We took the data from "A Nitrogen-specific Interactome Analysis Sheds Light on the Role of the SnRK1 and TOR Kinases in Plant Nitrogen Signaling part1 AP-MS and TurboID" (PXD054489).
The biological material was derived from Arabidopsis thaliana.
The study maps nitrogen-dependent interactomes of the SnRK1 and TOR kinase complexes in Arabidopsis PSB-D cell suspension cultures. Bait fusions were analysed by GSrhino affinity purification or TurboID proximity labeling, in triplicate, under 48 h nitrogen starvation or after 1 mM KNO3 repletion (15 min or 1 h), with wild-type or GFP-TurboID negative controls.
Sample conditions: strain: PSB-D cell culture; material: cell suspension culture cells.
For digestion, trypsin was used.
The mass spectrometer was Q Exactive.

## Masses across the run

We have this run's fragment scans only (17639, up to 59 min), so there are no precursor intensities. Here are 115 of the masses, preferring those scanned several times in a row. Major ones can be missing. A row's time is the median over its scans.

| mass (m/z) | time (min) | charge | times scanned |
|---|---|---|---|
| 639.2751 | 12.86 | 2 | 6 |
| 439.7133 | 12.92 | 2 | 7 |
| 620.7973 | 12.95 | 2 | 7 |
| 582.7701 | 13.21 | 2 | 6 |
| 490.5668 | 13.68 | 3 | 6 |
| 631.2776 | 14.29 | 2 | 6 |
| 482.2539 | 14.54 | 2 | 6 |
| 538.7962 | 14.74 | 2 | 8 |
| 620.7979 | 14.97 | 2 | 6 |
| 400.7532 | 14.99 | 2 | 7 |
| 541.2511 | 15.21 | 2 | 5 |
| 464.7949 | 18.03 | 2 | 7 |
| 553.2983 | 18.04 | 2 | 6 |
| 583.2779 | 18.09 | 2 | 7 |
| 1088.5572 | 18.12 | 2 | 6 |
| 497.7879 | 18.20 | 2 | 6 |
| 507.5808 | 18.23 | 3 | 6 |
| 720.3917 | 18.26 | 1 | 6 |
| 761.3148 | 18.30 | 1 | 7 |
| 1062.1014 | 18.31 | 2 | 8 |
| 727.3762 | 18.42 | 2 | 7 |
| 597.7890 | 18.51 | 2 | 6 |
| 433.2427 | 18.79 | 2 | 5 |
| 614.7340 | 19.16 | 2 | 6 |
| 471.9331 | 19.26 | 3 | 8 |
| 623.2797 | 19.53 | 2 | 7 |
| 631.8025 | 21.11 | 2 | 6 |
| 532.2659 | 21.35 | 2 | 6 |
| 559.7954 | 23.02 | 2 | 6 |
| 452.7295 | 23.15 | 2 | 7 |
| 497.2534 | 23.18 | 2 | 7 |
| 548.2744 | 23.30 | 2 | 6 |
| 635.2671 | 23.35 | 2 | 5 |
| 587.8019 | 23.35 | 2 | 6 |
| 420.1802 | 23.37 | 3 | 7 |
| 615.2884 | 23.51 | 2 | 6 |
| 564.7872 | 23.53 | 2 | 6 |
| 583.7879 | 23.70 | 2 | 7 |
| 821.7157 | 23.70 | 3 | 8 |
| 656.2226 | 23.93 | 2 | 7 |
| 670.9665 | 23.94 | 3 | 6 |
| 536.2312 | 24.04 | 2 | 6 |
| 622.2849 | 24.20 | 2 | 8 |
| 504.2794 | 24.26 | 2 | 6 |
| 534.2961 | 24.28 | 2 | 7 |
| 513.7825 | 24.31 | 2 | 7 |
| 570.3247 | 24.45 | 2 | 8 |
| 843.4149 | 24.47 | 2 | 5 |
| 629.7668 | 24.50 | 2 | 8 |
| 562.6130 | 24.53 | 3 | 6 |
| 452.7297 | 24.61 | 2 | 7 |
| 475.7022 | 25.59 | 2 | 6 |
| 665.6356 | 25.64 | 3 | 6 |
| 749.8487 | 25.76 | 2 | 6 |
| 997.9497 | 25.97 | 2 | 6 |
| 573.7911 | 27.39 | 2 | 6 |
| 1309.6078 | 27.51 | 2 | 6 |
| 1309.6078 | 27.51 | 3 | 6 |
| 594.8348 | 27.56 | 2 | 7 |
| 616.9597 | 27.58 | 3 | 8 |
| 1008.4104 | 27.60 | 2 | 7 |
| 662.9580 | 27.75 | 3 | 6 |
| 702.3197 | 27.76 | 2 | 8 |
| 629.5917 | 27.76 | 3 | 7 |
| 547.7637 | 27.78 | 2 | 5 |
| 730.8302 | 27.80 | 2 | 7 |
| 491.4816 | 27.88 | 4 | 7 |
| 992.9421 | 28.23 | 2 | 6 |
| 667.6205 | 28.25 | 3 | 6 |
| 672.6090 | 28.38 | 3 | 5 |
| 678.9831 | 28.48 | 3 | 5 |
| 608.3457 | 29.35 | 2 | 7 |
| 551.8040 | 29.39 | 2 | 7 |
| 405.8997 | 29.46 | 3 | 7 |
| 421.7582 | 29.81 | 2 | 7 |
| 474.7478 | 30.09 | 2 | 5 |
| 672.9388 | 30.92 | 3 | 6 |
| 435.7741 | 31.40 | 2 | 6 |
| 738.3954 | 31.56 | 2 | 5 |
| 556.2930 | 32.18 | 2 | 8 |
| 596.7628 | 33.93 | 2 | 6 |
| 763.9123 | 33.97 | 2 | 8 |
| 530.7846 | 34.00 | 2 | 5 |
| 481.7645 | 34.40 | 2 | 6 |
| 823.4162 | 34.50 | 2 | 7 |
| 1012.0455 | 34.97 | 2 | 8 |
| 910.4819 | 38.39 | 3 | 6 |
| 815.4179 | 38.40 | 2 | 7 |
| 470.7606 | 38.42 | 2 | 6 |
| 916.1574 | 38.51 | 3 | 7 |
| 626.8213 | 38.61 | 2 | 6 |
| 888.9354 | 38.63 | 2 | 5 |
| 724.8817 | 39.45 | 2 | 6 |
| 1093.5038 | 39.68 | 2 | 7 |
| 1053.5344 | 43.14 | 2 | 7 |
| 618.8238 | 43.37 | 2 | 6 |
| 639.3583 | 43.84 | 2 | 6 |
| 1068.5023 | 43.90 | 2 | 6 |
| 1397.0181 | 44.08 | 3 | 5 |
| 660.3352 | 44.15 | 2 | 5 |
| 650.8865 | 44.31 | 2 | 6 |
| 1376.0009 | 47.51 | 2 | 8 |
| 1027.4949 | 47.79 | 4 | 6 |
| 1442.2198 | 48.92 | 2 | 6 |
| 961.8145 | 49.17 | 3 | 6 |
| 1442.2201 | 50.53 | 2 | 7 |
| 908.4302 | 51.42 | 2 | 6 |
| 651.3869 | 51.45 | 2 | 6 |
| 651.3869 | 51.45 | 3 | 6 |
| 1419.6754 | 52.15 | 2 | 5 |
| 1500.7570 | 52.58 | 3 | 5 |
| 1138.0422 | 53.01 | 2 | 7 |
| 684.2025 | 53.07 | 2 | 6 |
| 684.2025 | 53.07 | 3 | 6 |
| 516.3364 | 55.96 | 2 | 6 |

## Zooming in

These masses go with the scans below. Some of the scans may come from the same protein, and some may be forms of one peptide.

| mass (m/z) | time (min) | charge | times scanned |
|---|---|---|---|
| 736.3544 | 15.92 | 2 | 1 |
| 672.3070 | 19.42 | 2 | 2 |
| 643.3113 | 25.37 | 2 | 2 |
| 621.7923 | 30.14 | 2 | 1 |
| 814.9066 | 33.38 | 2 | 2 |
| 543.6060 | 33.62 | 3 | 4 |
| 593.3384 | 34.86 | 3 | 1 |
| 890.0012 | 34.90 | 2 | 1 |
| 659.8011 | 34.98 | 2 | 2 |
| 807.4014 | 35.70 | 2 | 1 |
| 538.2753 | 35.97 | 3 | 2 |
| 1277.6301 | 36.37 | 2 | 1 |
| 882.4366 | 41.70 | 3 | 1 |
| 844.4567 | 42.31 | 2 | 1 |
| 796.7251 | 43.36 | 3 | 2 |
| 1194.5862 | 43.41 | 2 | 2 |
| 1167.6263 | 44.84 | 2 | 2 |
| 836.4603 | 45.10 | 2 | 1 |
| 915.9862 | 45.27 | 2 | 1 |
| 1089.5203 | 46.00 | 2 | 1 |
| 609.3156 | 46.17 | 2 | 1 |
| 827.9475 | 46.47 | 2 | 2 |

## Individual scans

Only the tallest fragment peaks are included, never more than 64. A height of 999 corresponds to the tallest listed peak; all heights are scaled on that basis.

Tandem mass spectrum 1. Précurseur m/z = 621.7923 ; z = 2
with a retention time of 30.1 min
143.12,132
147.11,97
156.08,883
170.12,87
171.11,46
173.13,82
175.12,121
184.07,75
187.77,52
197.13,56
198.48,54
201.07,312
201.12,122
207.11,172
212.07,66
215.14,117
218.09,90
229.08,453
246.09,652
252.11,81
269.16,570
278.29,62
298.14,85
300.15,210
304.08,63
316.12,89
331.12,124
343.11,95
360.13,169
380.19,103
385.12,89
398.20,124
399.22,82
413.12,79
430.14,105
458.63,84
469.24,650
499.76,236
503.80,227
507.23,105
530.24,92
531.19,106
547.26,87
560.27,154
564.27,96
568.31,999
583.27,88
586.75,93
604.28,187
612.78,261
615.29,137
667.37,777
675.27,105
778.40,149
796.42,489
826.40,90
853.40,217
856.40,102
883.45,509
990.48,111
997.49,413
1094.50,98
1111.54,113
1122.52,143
Labelled peaks: 143.12 -> internal VA-CO; 156.08 -> y1; 171.11 -> internal VA; 218.09 -> a2; 246.09 -> b2; 269.16 -> y2; 300.15 -> internal VAE; 316.12 -> internal NNS; 331.12 -> internal NSE; 343.11 -> b3-NH3; 360.13 -> b3; 380.19 -> y3-H2O; 398.20 -> y3; 399.22 -> internal EVVA; 430.14 -> b4-NH3; 469.24 -> y4; 547.26 -> y10-H2O++; 568.31 -> y5; 612.78 -> parent-H2O++; 667.37 -> y6; 675.27 -> b6; 778.40 -> y7-H2O; 796.42 -> y7; 883.45 -> y8; 997.49 -> y9; 1094.50 -> y10-NH3; 1111.54 -> y10
Best hit: MNNSEVVAEIH
Confidence: 0.99
Other contenders: none

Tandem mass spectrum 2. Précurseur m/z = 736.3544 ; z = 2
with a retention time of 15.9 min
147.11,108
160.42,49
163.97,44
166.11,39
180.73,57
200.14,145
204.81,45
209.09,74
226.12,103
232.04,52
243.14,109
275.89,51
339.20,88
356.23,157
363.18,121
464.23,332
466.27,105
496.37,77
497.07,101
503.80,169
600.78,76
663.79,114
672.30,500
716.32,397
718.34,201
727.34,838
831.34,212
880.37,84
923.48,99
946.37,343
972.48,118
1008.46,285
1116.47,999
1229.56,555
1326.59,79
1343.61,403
Labelled peaks: 147.11 -> y1; 226.12 -> b2-NH3; 243.14 -> b2; 339.20 -> b3-NH3; 356.23 -> b3; 363.18 -> y3; 464.23 -> y4; 663.79 -> y12-NH3++; 672.30 -> y12++; 716.32 -> y6; 727.34 -> parent-H2O++; 831.34 -> y7; 946.37 -> y8; 1008.46 -> b9; 1116.47 -> y10; 1229.56 -> y11; 1326.59 -> y12-NH3; 1343.61 -> y12
Best hit: KNIGLDDHDTSEK
Confidence: 0.99
Other contenders: none

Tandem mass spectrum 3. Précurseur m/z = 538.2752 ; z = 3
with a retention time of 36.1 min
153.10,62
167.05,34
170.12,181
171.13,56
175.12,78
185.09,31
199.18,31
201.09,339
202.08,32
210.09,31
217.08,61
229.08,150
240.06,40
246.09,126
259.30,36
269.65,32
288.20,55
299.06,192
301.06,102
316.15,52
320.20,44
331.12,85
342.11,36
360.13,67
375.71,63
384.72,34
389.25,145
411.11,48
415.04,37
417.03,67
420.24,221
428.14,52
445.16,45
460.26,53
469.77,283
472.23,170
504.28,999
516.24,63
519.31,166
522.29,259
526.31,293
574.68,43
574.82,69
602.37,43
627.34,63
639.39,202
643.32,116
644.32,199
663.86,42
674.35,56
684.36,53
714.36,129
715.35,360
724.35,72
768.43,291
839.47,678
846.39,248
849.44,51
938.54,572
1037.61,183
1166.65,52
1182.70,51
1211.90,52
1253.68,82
Compared with scan 1, this peptide measures about 370.23 Da heavier. The peaks in common include scan 1's b2 and b3. Moved by the same mass: scan 1's y1 to 526.31 (y4 here), y2 to 639.39 (y5 here), y3 to 768.43 (y6 here), y4 to 839.47 (y7 here), y5 to 938.54 (y8 here).
Labelled peaks: 175.12 -> y1; 202.08 -> internal NS; 217.08 -> internal SE; 246.09 -> b2; 288.20 -> y2; 316.15 -> internal SEV; 320.20 -> y5++; 331.12 -> internal NSE; 360.13 -> b3; 375.71 -> y6-H2O++; 384.72 -> y6++; 389.25 -> y3; 420.24 -> y7++; 445.16 -> internal NNSE; 469.77 -> y8++; 519.31 -> y9++; 526.31 -> y4; 574.82 -> y10-H2O++; 627.34 -> y11++; 639.39 -> y5; 684.36 -> y12++; 768.43 -> y6; 839.47 -> y7; 938.54 -> y8; 1037.61 -> y9; 1166.65 -> y10; 1253.68 -> y11
Best hit: MNNSEVVAEIHTLR
Confidence: 0.99
Other contenders: none

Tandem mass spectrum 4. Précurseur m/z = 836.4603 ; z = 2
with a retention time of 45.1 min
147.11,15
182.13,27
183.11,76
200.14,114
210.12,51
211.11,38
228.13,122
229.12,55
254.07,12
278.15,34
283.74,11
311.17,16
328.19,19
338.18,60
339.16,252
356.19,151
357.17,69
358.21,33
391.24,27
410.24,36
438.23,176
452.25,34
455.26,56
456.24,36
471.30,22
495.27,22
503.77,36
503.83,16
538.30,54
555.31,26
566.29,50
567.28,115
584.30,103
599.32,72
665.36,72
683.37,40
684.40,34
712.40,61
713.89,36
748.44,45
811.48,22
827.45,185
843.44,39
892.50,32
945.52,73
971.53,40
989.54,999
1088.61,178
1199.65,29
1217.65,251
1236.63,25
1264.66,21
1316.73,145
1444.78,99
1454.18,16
Labelled peaks: 147.11 -> y1; 200.14 -> a2; 210.12 -> b2-H2O; 211.11 -> b2-NH3; 228.13 -> b2; 229.12 -> internal VE; 278.15 -> y2; 328.19 -> internal VEV; 338.18 -> b3-H2O; 339.16 -> b3-NH3; 356.19 -> b3; 358.21 -> internal PIF; 391.24 -> y3; 438.23 -> b4-NH3; 452.25 -> internal PGSPI; 455.26 -> b4; 456.24 -> internal VQVE; 471.30 -> internal PIFI; 495.27 -> y9++; 538.30 -> y4; 566.29 -> b5-H2O; 567.28 -> b5-NH3; 584.30 -> b5; 599.32 -> internal PGSPIF; 665.36 -> b6-H2O; 683.37 -> b6; 713.89 -> y13-H2O++; 748.44 -> y6; 827.45 -> parent-H2O++; 892.50 -> y8; 971.53 -> y9-H2O; 989.54 -> y9; 1088.61 -> y10; 1199.65 -> y11-H2O; 1217.65 -> y11; 1264.66 -> b12-NH3; 1316.73 -> y12; 1444.78 -> y13
Best hit: QVQVEVPGSPIFIMK
Confidence: 0.99
Other contenders: none

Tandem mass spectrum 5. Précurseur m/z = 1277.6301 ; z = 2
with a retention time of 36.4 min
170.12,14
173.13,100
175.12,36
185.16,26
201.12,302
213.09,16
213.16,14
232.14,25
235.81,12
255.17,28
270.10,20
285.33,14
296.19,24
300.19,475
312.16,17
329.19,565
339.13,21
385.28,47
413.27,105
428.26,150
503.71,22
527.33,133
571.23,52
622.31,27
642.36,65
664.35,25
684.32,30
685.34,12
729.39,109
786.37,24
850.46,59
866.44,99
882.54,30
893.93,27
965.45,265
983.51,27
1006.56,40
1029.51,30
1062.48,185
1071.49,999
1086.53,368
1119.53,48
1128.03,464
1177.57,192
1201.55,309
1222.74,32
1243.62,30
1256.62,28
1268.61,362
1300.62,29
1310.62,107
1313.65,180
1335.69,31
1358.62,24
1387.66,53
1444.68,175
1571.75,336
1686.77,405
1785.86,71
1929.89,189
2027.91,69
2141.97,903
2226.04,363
Labelled peaks: 173.13 -> a2; 175.12 -> y1; 185.16 -> internal VL-CO; 201.12 -> b2; 213.09 -> internal PD; 213.16 -> internal VL; 232.14 -> y2; 270.10 -> internal PDG; 296.19 -> internal VVP; 300.19 -> b3; 312.16 -> y3-NH3; 329.19 -> y3; 385.28 -> a4; 413.27 -> b4; 428.26 -> y4; 527.33 -> y5; 642.36 -> y6; 729.39 -> y7; 850.46 -> b9-H2O; 866.44 -> y8; 965.45 -> y20++; 1029.51 -> y9; 1062.48 -> y22-H2O++; 1071.49 -> y22++; 1086.53 -> y10; 1119.53 -> y23-NH3++; 1128.03 -> y23++; 1177.57 -> y24++; 1201.55 -> y11; 1268.61 -> parent-H2O++; 1300.62 -> y12; 1335.69 -> b15-H2O; 1387.66 -> y13; 1444.68 -> y14; 1686.77 -> y17; 1785.86 -> y18; 1929.89 -> y20; 2027.91 -> b21; 2141.97 -> y22; 2226.04 -> b23
Best hit: TVVLPDGSVNGAGSVN(deam)GYHSDVVPGR
Confidence: 0.99
Other contenders: none

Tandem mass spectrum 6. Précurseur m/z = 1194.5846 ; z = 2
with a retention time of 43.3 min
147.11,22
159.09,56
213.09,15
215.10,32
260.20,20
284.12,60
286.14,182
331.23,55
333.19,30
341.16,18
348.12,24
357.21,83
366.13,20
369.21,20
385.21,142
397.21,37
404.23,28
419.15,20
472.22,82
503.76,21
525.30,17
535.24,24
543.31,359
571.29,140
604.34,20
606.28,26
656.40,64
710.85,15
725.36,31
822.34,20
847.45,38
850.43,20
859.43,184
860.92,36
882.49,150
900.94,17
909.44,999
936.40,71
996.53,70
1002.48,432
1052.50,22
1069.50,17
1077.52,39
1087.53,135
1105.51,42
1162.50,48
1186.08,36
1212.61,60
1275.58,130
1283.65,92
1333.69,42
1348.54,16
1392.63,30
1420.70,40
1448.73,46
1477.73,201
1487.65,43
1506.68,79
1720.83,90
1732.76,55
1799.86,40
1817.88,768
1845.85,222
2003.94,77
Labelled peaks: 147.11 -> y1; 159.09 -> imm W; 213.09 -> internal PD; 215.10 -> b2; 260.20 -> y2; 284.12 -> internal PDA; 286.14 -> b3; 331.23 -> y3; 341.16 -> internal WPG; 357.21 -> a4; 385.21 -> b4; 397.21 -> internal LPDA; 472.22 -> internal DAVW; 525.30 -> y5-H2O; 535.24 -> internal PGWGH; 543.31 -> y5; 571.29 -> b5; 606.28 -> internal PGWGHA; 656.40 -> y6; 710.85 -> y13++; 725.36 -> b7; 860.92 -> y16++; 882.49 -> y8; 909.44 -> y17++; 996.53 -> y9; 1002.48 -> y18++; 1087.53 -> y20++; 1105.51 -> b10; 1186.08 -> parent-NH3++; 1212.61 -> y11; 1283.65 -> y12; 1392.63 -> b13; 1420.70 -> y13; 1477.73 -> y14; 1506.68 -> b14; 1720.83 -> y16; 1732.76 -> b16; 1799.86 -> y17-H2O; 1817.88 -> y17; 1845.85 -> b17; 2003.94 -> y18
Best hit: VDAVWPGWGHASENPELPDALK
Confidence: 0.99
Other contenders: none

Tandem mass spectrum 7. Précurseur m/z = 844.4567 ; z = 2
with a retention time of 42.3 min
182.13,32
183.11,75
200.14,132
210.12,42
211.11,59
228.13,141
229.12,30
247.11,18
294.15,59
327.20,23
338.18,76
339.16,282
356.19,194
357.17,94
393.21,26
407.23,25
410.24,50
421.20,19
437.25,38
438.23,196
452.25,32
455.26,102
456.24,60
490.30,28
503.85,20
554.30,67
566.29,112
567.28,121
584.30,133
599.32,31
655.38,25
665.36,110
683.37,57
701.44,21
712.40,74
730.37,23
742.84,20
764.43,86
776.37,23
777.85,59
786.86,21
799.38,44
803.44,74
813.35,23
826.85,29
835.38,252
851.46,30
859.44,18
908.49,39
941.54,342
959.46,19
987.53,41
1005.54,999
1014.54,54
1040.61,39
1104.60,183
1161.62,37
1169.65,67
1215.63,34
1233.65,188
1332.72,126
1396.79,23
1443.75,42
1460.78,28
Compared with scan 4, the neutral mass is about 15.99 Da heavier. Shared peaks include that scan's b2, b3, b4, b5 and b6. Shifted by that mass: scan 4's y2 to 294.15, y3 to 407.23, y4 to 554.30, y6 to 764.43, y8 to 908.49.
Labelled peaks: 200.14 -> a2; 210.12 -> b2-H2O; 211.11 -> b2-NH3; 228.13 -> b2; 229.12 -> internal VE; 294.15 -> y2; 327.20 -> internal VQV; 338.18 -> b3-H2O; 339.16 -> b3-NH3; 356.19 -> b3; 407.23 -> y3; 437.25 -> b4-H2O; 438.23 -> b4-NH3; 452.25 -> internal PGSPI; 455.26 -> b4; 456.24 -> internal VQVE; 490.30 -> y4-CH4SO; 554.30 -> y4; 566.29 -> b5-H2O; 567.28 -> b5-NH3; 584.30 -> b5; 599.32 -> internal PGSPIF; 655.38 -> a6; 665.36 -> b6-H2O; 683.37 -> b6; 764.43 -> y6; 851.46 -> y7; 908.49 -> y8; 941.54 -> y9-CH4SO; 987.53 -> y9-H2O; 1005.54 -> y9; 1040.61 -> y10-CH4SO; 1104.60 -> y10; 1169.65 -> y11-CH4SO; 1215.63 -> y11-H2O; 1233.65 -> y11; 1332.72 -> y12; 1443.75 -> y13-NH3; 1460.78 -> y13
Best hit: QVQVEVPGSPIFIM(ox)K
Confidence: 0.99
Other contenders: none

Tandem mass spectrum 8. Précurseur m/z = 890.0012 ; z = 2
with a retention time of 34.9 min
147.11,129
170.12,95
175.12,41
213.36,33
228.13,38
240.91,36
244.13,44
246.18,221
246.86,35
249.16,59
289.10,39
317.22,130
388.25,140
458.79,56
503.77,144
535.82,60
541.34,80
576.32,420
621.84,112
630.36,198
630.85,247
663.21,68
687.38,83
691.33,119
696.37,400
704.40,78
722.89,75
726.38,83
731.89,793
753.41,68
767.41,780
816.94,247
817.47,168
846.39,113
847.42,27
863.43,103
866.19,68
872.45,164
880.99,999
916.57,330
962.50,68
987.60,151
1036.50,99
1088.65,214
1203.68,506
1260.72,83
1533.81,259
Labelled peaks: 147.11 -> y1; 246.18 -> y2; 317.22 -> y3; 388.25 -> y4; 458.79 -> b8++; 535.82 -> b10-H2O++; 576.32 -> y6; 621.84 -> b12-H2O++; 630.85 -> b12++; 687.38 -> b6-NH3; 691.33 -> y7; 696.37 -> b13++; 722.89 -> b14-H2O++; 731.89 -> b14++; 767.41 -> b15++; 816.94 -> b16++; 846.39 -> y9-NH3; 863.43 -> y9; 880.99 -> parent-H2O++; 916.57 -> b8; 962.50 -> y10; 987.60 -> b9; 1088.65 -> b10; 1203.68 -> b11; 1533.81 -> b15
Best hit: RPIHSILVATN(deam)GMAAVK
Confidence: 0.99
Other contenders: none

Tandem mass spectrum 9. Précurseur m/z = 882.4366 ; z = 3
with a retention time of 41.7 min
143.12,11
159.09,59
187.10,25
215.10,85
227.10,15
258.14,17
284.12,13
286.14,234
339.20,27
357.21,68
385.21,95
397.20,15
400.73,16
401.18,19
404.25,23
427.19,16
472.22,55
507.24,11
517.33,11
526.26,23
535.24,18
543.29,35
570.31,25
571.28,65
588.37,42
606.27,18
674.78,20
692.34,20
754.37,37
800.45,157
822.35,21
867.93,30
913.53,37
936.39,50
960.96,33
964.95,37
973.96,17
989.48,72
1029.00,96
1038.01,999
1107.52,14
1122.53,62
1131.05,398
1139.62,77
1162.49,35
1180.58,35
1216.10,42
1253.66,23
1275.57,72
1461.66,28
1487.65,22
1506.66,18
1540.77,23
Relative to scan 6, this peptide measures about 257.13 Da heavier. Recurring here: scan 6's b2, b3, b4, b5 and b14. Moved by the same mass: scan 6's y1 to 404.25 (y3 here), y2 to 517.33 (y4 here), y3 to 588.37 (y5 here), y5 to 800.45 (y7 here), y6 to 913.53 (y8 here).
Labelled peaks: 159.09 -> imm W; 215.10 -> b2; 227.10 -> internal PE; 258.14 -> a3; 284.12 -> internal PDA; 286.14 -> b3; 357.21 -> a4; 385.21 -> b4; 397.20 -> internal LPDA; 400.73 -> y7++; 404.25 -> y3; 472.22 -> internal DAVW; 517.33 -> y4; 535.24 -> internal PGWGH; 543.29 -> a5; 570.31 -> y10++; 571.28 -> b5; 588.37 -> y5; 606.27 -> internal PGWGHA; 800.45 -> y7; 867.93 -> y16++; 913.53 -> y8; 960.96 -> y17++; 989.48 -> y18++; 1029.00 -> y19-H2O++; 1038.01 -> y19++; 1122.53 -> y20-NH3++; 1131.05 -> y20++; 1139.62 -> y10; 1180.58 -> y21++; 1216.10 -> y22++; 1253.66 -> y11; 1506.66 -> b14; 1540.77 -> y14
Best hit: VDAVWPGWGHASENPELPDALKEK
Confidence: 0.99
Other contenders: none

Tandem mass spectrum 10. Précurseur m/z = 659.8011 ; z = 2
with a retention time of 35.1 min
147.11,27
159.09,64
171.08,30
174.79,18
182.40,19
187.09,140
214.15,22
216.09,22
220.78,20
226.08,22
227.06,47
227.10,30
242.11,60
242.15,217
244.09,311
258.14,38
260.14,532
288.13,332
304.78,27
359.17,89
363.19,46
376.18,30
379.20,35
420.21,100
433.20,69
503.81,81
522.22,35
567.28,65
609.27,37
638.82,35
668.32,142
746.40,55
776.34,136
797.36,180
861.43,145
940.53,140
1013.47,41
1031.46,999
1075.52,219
Labelled peaks: 147.11 -> y1; 159.09 -> imm W; 258.14 -> y2-H2O; 260.14 -> a2; 288.13 -> b2; 359.17 -> b3; 363.19 -> y3; 420.21 -> y4; 567.28 -> y5; 609.27 -> y10++; 668.32 -> y6; 797.36 -> y7; 1031.46 -> y9
Best hit: TWAYETFGSEK
Confidence: 0.99
Other contenders: none

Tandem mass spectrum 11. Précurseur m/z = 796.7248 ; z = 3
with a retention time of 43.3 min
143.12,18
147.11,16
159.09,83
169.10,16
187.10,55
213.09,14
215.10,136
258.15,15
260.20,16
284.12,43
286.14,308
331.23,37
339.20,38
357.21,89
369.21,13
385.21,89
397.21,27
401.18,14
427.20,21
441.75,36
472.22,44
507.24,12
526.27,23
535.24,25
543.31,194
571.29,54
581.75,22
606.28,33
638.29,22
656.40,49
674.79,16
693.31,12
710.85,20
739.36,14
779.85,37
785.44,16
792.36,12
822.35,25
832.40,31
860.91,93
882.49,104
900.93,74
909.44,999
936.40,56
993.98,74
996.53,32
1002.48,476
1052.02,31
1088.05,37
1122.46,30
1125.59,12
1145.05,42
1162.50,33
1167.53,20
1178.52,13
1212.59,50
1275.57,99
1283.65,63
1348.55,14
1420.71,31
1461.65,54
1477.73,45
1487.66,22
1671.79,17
The same neutral mass as scan 6, in a different charge state and at about the same time. Recurring here: that scan's y11, y12, y13, y13++, y14, y16++, y17++ and y18++.
Labelled peaks: 147.11 -> y1; 213.09 -> internal PD; 215.10 -> b2; 258.15 -> a3; 260.20 -> y2; 284.12 -> internal PDA; 286.14 -> b3; 331.23 -> y3; 357.21 -> a4; 385.21 -> b4; 397.21 -> internal LPDA; 441.75 -> y8++; 472.22 -> internal DAVW; 535.24 -> internal PGWGH; 543.31 -> y5; 571.29 -> b5; 606.28 -> internal PGWGHA; 656.40 -> y6; 710.85 -> y13++; 739.36 -> y14++; 785.44 -> y7; 832.40 -> y15++; 860.91 -> y16++; 882.49 -> y8; 900.93 -> y17-NH3++; 909.44 -> y17++; 993.98 -> y18-NH3++; 996.53 -> y9; 1002.48 -> y18++; 1052.02 -> y19++; 1125.59 -> y10; 1145.05 -> y21++; 1212.59 -> y11; 1283.65 -> y12; 1420.71 -> y13; 1477.73 -> y14
Best hit: VDAVWPGWGHASENPELPDALK
Confidence: 0.99
Other contenders: none

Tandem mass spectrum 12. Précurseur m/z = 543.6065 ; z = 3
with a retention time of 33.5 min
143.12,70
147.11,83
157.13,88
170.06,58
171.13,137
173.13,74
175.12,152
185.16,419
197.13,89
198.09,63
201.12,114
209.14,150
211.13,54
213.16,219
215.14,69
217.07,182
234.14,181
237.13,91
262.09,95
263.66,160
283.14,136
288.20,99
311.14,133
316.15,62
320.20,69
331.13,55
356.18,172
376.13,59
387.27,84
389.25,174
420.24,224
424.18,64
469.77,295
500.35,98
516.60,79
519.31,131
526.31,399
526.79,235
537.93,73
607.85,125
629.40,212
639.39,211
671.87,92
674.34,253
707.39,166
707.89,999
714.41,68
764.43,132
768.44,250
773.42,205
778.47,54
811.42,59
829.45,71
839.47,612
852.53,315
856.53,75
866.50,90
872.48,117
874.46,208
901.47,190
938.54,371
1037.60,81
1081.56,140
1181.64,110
Relative to scan 3, the neutral mass is about 15.99 Da heavier. Recurring here: that scan's y5++, y6, y7, y7++, y8, y8++, y9 and y9++. Moved by the same mass: scan 3's b2 to 262.09, b3 to 376.13.
Labelled peaks: 175.12 -> y1; 198.09 -> b2-CH4SO; 262.09 -> b2; 263.66 -> y4++; 288.20 -> y2; 316.15 -> internal SEV; 320.20 -> y5++; 331.13 -> internal NSE; 376.13 -> b3; 389.25 -> y3; 420.24 -> y7++; 469.77 -> y8++; 519.31 -> y9++; 526.31 -> y4; 537.93 -> parent-NH3+++; 639.39 -> y5; 768.44 -> y6; 839.47 -> y7; 938.54 -> y8; 1037.60 -> y9
Best hit: M(ox)NNSEVVAEIHTLR
Confidence: 0.99
Other contenders: none

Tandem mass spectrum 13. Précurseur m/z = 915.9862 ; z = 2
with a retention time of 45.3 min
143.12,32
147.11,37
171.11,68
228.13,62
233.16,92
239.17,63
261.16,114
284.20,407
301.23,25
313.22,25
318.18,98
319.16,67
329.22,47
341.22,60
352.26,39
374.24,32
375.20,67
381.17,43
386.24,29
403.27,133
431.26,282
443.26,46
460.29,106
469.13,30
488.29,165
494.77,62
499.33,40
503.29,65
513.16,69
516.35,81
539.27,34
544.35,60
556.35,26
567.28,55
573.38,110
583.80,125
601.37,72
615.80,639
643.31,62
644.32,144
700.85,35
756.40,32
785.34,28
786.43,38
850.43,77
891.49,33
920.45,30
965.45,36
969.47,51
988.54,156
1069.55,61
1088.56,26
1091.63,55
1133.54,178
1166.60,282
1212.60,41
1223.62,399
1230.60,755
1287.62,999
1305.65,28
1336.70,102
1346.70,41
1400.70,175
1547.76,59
Labelled peaks: 143.12 -> a2; 147.11 -> y1; 171.11 -> b2; 233.16 -> internal IF-CO; 261.16 -> internal IF; 284.20 -> b3; 318.18 -> internal FLG; 319.16 -> y3; 374.24 -> internal IIF; 381.17 -> internal PPAD; 403.27 -> a4; 431.26 -> b4; 503.29 -> y5; 516.35 -> a5; 544.35 -> b5; 567.28 -> y11++; 573.38 -> a6; 583.80 -> y12-CH4SO++; 601.37 -> b6; 615.80 -> y12++; 644.32 -> y13++; 700.85 -> y14++; 786.43 -> y8-CH4SO; 850.43 -> y8; 965.45 -> y9; 1069.55 -> y11-CH4SO; 1133.54 -> y11; 1166.60 -> y12-CH4SO; 1212.60 -> y12-H2O; 1223.62 -> y13-CH4SO; 1230.60 -> y12; 1287.62 -> y13; 1336.70 -> y14-CH4SO; 1400.70 -> y14; 1547.76 -> y15
Best hit: GIIFLGPPADSM(ox)IALGDK
Confidence: 0.99
Other contenders: none

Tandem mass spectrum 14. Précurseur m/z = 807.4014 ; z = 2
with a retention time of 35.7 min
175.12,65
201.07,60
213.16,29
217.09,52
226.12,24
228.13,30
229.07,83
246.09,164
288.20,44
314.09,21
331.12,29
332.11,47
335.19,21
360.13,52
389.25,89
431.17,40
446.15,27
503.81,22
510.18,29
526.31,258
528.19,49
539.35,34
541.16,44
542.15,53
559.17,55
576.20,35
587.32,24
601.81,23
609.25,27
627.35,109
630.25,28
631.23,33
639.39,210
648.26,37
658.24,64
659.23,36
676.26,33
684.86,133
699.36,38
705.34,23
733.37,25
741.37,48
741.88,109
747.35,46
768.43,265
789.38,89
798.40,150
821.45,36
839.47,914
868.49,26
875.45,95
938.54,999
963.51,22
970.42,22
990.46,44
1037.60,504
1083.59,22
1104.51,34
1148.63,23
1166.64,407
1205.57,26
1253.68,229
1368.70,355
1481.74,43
Compared with scan 3, this peptide measures about 0.98 Da heavier. Recurring here: that scan's y5, y6, y7, y8, y9, y10, y11 and y11++. Moved by the same mass, divided by the ion's charge: scan 3's y12++ to 684.86.
Labelled peaks: 175.12 -> y1; 246.09 -> b2; 288.20 -> y2; 314.09 -> internal N(deam)SE-H2O; 332.11 -> internal N(deam)SE; 389.25 -> y3; 431.17 -> internal N(deam)SEV; 446.15 -> internal NN(deam)SE; 526.31 -> y4; 559.17 -> b5-H2O; 627.35 -> y11++; 639.39 -> y5; 648.26 -> a6; 658.24 -> b6-H2O; 659.23 -> b6-NH3; 676.26 -> b6; 684.86 -> y12++; 741.88 -> y13++; 768.43 -> y6; 798.40 -> parent-H2O++; 839.47 -> y7; 938.54 -> y8; 1037.60 -> y9; 1148.63 -> y10-H2O; 1166.64 -> y10; 1253.68 -> y11; 1368.70 -> y12
Best hit: MNN(deam)SEVVAEIHTLR
Confidence: 0.99
Other contenders: none

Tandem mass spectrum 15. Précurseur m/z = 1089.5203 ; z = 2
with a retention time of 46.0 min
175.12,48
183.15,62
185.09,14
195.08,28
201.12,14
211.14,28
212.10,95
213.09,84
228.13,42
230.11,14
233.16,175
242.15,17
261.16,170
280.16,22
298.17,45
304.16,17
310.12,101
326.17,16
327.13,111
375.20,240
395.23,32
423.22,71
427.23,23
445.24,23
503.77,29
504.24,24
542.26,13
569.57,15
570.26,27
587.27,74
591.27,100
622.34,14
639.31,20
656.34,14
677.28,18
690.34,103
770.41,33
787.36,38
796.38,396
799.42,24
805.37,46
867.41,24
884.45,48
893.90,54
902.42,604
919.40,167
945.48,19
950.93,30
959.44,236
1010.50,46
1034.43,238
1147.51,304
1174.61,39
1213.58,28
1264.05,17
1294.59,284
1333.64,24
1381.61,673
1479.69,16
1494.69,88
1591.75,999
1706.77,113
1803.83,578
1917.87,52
Labelled peaks: 175.12 -> y1; 183.15 -> internal PI-CO; 185.09 -> internal PD-CO; 201.12 -> internal IS; 211.14 -> internal PI; 212.10 -> internal NP; 213.09 -> internal PD; 228.13 -> internal LN; 233.16 -> a2; 261.16 -> b2; 280.16 -> internal PIS-H2O; 298.17 -> internal PIS; 304.16 -> y2; 326.17 -> internal DPI; 327.13 -> internal NPD; 375.20 -> b3; 423.22 -> internal PDPI; 445.24 -> internal PISF; 504.24 -> y4; 587.27 -> b5; 591.27 -> y5; 690.34 -> y6; 796.38 -> y14++; 805.37 -> y7; 867.41 -> b8-NH3; 884.45 -> b8; 893.90 -> y16-NH3++; 902.42 -> y16++; 919.40 -> y8; 950.93 -> y17-NH3++; 959.44 -> y17++; 1034.43 -> y9; 1147.51 -> y10; 1294.59 -> y11; 1381.61 -> y12; 1494.69 -> y13; 1591.75 -> y14; 1706.77 -> y15; 1803.83 -> b16; 1917.87 -> y17
Best hit: FLNPDPISFLDNDVSEAER
Confidence: 0.99
Other contenders: none

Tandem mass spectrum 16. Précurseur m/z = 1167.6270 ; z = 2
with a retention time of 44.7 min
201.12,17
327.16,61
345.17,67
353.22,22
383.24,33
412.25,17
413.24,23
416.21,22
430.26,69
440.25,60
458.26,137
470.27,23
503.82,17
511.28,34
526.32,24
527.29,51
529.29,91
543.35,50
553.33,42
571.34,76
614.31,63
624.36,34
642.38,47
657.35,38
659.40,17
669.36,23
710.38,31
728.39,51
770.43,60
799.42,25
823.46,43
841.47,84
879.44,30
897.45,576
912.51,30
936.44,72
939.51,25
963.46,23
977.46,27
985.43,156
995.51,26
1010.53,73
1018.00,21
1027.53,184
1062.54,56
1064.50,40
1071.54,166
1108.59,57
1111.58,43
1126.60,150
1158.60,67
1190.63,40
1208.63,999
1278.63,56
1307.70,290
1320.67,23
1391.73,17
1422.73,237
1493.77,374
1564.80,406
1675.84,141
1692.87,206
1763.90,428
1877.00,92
Labelled peaks: 201.12 -> internal SL; 327.16 -> b4-H2O; 345.17 -> b4; 383.24 -> y3; 430.26 -> a5; 440.25 -> b5-H2O; 458.26 -> b5; 470.27 -> y4; 527.29 -> y5; 543.35 -> a6; 553.33 -> b6-H2O; 571.34 -> b6; 624.36 -> b7-H2O; 642.38 -> b7; 770.43 -> b8; 823.46 -> b9-H2O; 841.47 -> b9; 879.44 -> y8-H2O; 897.45 -> y8; 912.51 -> b10; 1010.53 -> y9; 1027.53 -> b11; 1108.59 -> b12-H2O; 1111.58 -> y10; 1126.60 -> b12; 1158.60 -> parent-H2O++; 1190.63 -> y11-H2O; 1208.63 -> y11; 1307.70 -> y12; 1422.73 -> y13; 1493.77 -> y14; 1564.80 -> y15; 1675.84 -> y16-NH3; 1692.87 -> y16; 1763.90 -> y17; 1877.00 -> y18
Best hit: IGSSLIAQAADVPTLPWSGSHVK
Confidence: 0.99
Other contenders: none

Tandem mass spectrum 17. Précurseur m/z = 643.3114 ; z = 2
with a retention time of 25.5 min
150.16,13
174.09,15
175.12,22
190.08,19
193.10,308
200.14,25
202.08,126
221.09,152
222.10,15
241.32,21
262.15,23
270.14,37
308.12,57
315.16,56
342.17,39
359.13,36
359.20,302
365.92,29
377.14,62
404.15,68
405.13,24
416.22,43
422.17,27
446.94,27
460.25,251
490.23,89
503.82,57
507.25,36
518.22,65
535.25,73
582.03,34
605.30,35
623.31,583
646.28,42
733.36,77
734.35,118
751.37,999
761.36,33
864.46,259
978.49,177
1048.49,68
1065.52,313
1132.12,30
Labelled peaks: 174.09 -> internal SN-CO; 175.12 -> y1; 193.10 -> a2; 202.08 -> internal SN; 221.09 -> b2; 262.15 -> y2; 308.12 -> b3; 315.16 -> internal SNI; 342.17 -> y3-NH3; 359.20 -> y3; 404.15 -> b4-H2O; 405.13 -> b4-NH3; 422.17 -> b4; 460.25 -> y4; 490.23 -> internal QYTP; 507.25 -> a5; 518.22 -> b5-NH3; 535.25 -> b5; 605.30 -> y5-H2O; 623.31 -> y5; 646.28 -> b6-NH3; 733.36 -> y6-H2O; 734.35 -> y6-NH3; 751.37 -> y6; 864.46 -> y7; 978.49 -> y8; 1048.49 -> y9-NH3; 1065.52 -> y9
Best hit: GYSNIQYTPSR
Confidence: 0.99
Other contenders: none

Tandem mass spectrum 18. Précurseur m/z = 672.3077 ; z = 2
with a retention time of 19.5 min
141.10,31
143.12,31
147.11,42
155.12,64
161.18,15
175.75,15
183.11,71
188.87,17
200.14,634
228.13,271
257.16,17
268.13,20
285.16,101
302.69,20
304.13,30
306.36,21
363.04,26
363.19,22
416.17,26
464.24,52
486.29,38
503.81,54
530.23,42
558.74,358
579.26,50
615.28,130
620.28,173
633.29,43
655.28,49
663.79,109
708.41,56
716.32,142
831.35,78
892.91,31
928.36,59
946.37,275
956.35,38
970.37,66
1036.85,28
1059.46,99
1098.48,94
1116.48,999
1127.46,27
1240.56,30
Compared with scan 2, the neutral mass is about 128.09 Da lighter. Shared peaks include that scan's y1, y3, y4, y6, y7, y8 and y10. Shifted by that mass: that scan's b3 to 228.13 (b2 here).
Labelled peaks: 147.11 -> y1; 200.14 -> a2; 228.13 -> b2; 268.13 -> b3-NH3; 285.16 -> b3; 363.19 -> y3; 416.17 -> y7++; 464.24 -> y4; 530.23 -> y9++; 558.74 -> y10++; 579.26 -> y5; 615.28 -> y11++; 663.79 -> parent-NH3++; 716.32 -> y6; 831.35 -> y7; 928.36 -> y8-H2O; 946.37 -> y8; 1059.46 -> y9; 1098.48 -> y10-H2O; 1116.48 -> y10
Best hit: NIGLDDHDTSEK
Confidence: 0.99
Other contenders: none

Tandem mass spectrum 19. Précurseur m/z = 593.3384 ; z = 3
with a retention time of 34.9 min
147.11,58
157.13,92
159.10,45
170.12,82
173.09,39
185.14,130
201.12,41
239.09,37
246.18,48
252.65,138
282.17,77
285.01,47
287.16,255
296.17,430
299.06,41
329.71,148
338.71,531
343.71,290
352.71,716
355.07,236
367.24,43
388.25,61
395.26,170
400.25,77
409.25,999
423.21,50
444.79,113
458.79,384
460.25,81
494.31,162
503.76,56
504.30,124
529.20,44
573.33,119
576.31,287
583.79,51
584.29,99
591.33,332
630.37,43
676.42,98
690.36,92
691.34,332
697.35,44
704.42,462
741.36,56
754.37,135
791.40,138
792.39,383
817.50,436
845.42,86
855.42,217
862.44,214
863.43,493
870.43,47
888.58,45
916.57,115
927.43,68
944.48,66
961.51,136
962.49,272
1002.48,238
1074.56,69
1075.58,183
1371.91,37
Relative to scan 8, this peptide measures about 0.99 Da lighter. The peaks in common include scan 8's b8, b8++, y1, y2, y4 and y6. Shifted by that mass: scan 8's y9 to 862.44, y10 to 961.51.
Labelled peaks: 147.11 -> y1; 173.09 -> internal AT; 201.12 -> internal SI; 246.18 -> y2; 252.65 -> b4++; 287.16 -> b5-H2O++; 296.17 -> b5++; 343.71 -> b6-H2O++; 352.71 -> b6++; 367.24 -> b3; 388.25 -> y4; 400.25 -> b7-H2O++; 409.25 -> b7++; 423.21 -> y9-NH3++; 458.79 -> b8++; 494.31 -> b9++; 504.30 -> b4; 573.33 -> b5-H2O; 576.31 -> y6; 591.33 -> b5; 676.42 -> a6; 690.36 -> y7; 704.42 -> b6; 791.40 -> y8; 817.50 -> b7; 845.42 -> y9-NH3; 862.44 -> y9; 916.57 -> b8; 944.48 -> y10-NH3; 961.51 -> y10
Best hit: RPIHSILVATNGMAAVK
Confidence: 0.90
Other contenders: none

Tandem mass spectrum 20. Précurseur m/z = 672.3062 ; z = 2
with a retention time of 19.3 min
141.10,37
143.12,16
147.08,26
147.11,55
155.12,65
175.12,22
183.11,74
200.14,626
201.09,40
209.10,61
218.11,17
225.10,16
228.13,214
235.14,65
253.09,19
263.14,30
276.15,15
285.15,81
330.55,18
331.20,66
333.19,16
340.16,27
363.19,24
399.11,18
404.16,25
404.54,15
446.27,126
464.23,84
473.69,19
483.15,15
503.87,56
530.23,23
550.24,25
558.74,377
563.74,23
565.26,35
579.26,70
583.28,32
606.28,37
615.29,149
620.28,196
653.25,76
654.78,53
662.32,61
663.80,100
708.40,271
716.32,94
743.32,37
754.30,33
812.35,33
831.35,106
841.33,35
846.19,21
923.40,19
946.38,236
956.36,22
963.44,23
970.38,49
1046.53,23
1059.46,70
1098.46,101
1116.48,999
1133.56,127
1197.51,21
The same precursor as scan 18 and at about the same time. Recurring here: that scan's y6, y7, y8, y9, y9++, y10, y10++ and y11++.
Labelled peaks: 147.11 -> y1; 200.14 -> a2; 225.10 -> internal DH-CO; 228.13 -> b2; 253.09 -> internal DH; 276.15 -> y2; 285.15 -> b3; 363.19 -> y3; 464.23 -> y4; 473.69 -> y8++; 530.23 -> y9++; 558.74 -> y10++; 579.26 -> y5; 606.28 -> y11-H2O++; 615.29 -> y11++; 663.80 -> parent-NH3++; 716.32 -> y6; 831.35 -> y7; 946.38 -> y8; 1059.46 -> y9; 1098.46 -> y10-H2O; 1116.48 -> y10; 1197.51 -> b11
Best hit: NIGLDDHDTSEK
Confidence: 0.99
Other contenders: none

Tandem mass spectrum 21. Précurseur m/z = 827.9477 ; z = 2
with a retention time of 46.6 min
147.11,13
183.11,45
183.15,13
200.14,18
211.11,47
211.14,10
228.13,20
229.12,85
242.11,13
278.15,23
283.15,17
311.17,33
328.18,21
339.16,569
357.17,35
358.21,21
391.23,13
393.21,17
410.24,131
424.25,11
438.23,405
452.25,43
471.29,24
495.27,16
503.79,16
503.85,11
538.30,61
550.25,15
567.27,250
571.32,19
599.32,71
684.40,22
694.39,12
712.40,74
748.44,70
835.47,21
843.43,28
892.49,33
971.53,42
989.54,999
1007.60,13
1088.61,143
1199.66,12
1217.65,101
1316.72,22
Against scan 4, this peptide measures about 17.03 Da lighter. The peaks in common include that scan's y4, y6, y8, y9, y9++, y10, y11 and y12. Moved by the same mass: scan 4's b2 to 211.11, b3 to 339.16, b4 to 438.23, b5 to 567.27.
Labelled peaks: 147.11 -> y1; 183.11 -> a2; 183.15 -> internal PI-CO; 200.14 -> internal VQ-CO; 211.11 -> b2; 211.14 -> internal PI; 228.13 -> internal VQ; 229.12 -> internal VE; 242.11 -> internal PGS; 278.15 -> y2; 311.17 -> a3; 328.18 -> internal VEV; 339.16 -> b3; 357.17 -> internal QVE; 358.21 -> internal PIF; 391.23 -> y3; 410.24 -> a4; 438.23 -> b4; 452.25 -> internal PGSPI; 471.29 -> internal PIFI; 495.27 -> y9++; 538.30 -> y4; 550.25 -> b5-NH3; 567.27 -> b5; 599.32 -> internal PGSPIF; 748.44 -> y6; 835.47 -> y7; 892.49 -> y8; 971.53 -> y9-H2O; 989.54 -> y9; 1088.61 -> y10; 1217.65 -> y11; 1316.72 -> y12
Best hit: (pyro)-QVQVEVPGSPIFIMK
Confidence: 0.99
Other contenders: none

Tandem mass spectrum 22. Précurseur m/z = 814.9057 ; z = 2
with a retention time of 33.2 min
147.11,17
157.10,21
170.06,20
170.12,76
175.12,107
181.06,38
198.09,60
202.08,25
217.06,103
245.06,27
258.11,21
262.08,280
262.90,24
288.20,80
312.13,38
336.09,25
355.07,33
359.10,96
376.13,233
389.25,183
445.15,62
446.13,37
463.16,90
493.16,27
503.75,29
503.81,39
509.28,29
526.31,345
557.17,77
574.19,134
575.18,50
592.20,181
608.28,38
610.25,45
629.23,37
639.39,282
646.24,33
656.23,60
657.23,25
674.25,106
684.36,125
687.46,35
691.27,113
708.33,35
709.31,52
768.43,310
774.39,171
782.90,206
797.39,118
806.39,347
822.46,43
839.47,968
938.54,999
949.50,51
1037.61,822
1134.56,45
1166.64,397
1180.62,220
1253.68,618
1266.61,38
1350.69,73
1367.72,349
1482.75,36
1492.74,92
Same neutral mass as scan 12, in a different charge state and at about the same time. Recurring here: scan 12's y2, y3, y4, y5, y6, y7, y8 and y9.
Labelled peaks: 175.12 -> y1; 198.09 -> b2-CH4SO; 202.08 -> internal NS; 245.06 -> b2-NH3; 262.08 -> b2; 288.20 -> y2; 312.13 -> b3-CH4SO; 359.10 -> b3-NH3; 376.13 -> b3; 389.25 -> y3; 445.15 -> b4-H2O; 446.13 -> b4-NH3; 463.16 -> b4; 509.28 -> y4-NH3; 526.31 -> y4; 574.19 -> b5-H2O; 575.18 -> b5-NH3; 592.20 -> b5; 639.39 -> y5; 674.25 -> b6-NH3; 684.36 -> y12++; 691.27 -> b6; 768.43 -> y6; 782.90 -> parent-CH4SO++; 806.39 -> parent-NH3++; 839.47 -> y7; 938.54 -> y8; 1037.61 -> y9; 1166.64 -> y10; 1253.68 -> y11; 1350.69 -> y12-NH3; 1367.72 -> y12
Best hit: M(ox)NNSEVVAEIHTLR
Confidence: 0.99
Other contenders: none

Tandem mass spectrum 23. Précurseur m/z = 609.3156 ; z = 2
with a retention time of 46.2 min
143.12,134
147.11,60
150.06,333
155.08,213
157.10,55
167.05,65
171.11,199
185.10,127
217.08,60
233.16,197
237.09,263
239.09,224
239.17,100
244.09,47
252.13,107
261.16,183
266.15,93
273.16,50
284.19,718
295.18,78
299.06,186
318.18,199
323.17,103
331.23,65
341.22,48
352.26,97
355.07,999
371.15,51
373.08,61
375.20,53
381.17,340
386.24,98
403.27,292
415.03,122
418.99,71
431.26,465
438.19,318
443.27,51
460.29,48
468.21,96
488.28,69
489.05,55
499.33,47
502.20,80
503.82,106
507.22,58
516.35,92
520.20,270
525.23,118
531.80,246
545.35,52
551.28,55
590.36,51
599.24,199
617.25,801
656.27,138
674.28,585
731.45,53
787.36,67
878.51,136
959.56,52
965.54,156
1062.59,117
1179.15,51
Compared with scan 13, the neutral mass is about 613.34 Da lighter. The peaks in common include scan 13's b2, b3 and b4. Shifted by that mass: scan 13's y8 to 237.09 (y2 here), y11 to 520.20 (y5 here), y12 to 617.25 (y6 here), y13 to 674.28 (y7 here), y14 to 787.36 (y8 here).
Labelled peaks: 143.12 -> a2; 150.06 -> y1; 171.11 -> b2; 237.09 -> y2; 252.13 -> internal GPP; 266.15 -> internal PPA; 284.19 -> b3; 318.18 -> internal FLG; 323.17 -> internal GPPA; 381.17 -> internal PPAD; 403.27 -> a4; 431.26 -> b4; 468.21 -> internal PPADS; 502.20 -> y5-H2O; 520.20 -> y5; 599.24 -> y6-H2O; 617.25 -> y6; 656.27 -> y7-H2O; 674.28 -> y7; 787.36 -> y8
Best hit: GIIFLGPPADSM
Confidence: 0.99
Other contenders: none

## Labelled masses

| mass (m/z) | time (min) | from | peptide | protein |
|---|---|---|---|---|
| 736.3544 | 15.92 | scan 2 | KNIGLDDHDTSEK | a variant or close relative of ACC2 |
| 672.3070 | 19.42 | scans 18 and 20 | NIGLDDHDTSEK | a variant or close relative of ACC2 |
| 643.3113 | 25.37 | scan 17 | GYSNIQYTPSR | a variant or close relative of ACC2 |
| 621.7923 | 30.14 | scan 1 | MNNSEVVAEIH | a variant or close relative of ACC2 |
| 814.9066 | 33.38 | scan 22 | M(ox)NNSEVVAEIHTLR | a variant or close relative of ACC2 |
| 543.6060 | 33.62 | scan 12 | M(ox)NNSEVVAEIHTLR | a variant or close relative of ACC2 |
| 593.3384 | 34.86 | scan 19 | RPIHSILVATNGMAAVK | ACC2 |
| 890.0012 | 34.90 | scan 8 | RPIHSILVATN(deam)GMAAVK | ACC2 |
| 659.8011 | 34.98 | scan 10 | TWAYETFGSEK | ACC2 |
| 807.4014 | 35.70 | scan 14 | MNN(deam)SEVVAEIHTLR | a variant or close relative of ACC2 |
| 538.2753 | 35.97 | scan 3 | MNNSEVVAEIHTLR | a variant or close relative of ACC2 |
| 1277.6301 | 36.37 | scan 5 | TVVLPDGSVNGAGSVN(deam)GYHSDVVPGR | ACC2 |
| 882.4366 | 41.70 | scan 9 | VDAVWPGWGHASENPELPDALKEK | ACC2 |
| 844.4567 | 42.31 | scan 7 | QVQVEVPGSPIFIM(ox)K | a variant or close relative of ACC2 |
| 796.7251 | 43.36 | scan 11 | VDAVWPGWGHASENPELPDALK | ACC2 |
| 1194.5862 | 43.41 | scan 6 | VDAVWPGWGHASENPELPDALK | ACC2 |
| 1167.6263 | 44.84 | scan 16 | IGSSLIAQAADVPTLPWSGSHVK | ACC2 (or a close relative) |
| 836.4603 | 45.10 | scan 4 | QVQVEVPGSPIFIMK | a variant or close relative of ACC2 |
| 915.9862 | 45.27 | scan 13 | GIIFLGPPADSM(ox)IALGDK | ACC2 |
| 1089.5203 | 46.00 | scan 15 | FLNPDPISFLDNDVSEAER | a variant or close relative of ACC2 |
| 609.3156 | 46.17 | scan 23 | GIIFLGPPADSM | ACC2 |
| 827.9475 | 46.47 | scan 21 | (pyro)-QVQVEVPGSPIFIMK | a variant or close relative of ACC2 |

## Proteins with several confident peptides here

- Scans 1, 2, 3, 4, 5, 6, 7, 8, 9, 10, 11, 12, 13, 14, 15, 16, 17, 18, 19, 20, 21, 22 and 23: 15 peptides of Acetyl-CoA carboxylase 2 (ACC2, F4I1L3) or of its close relatives.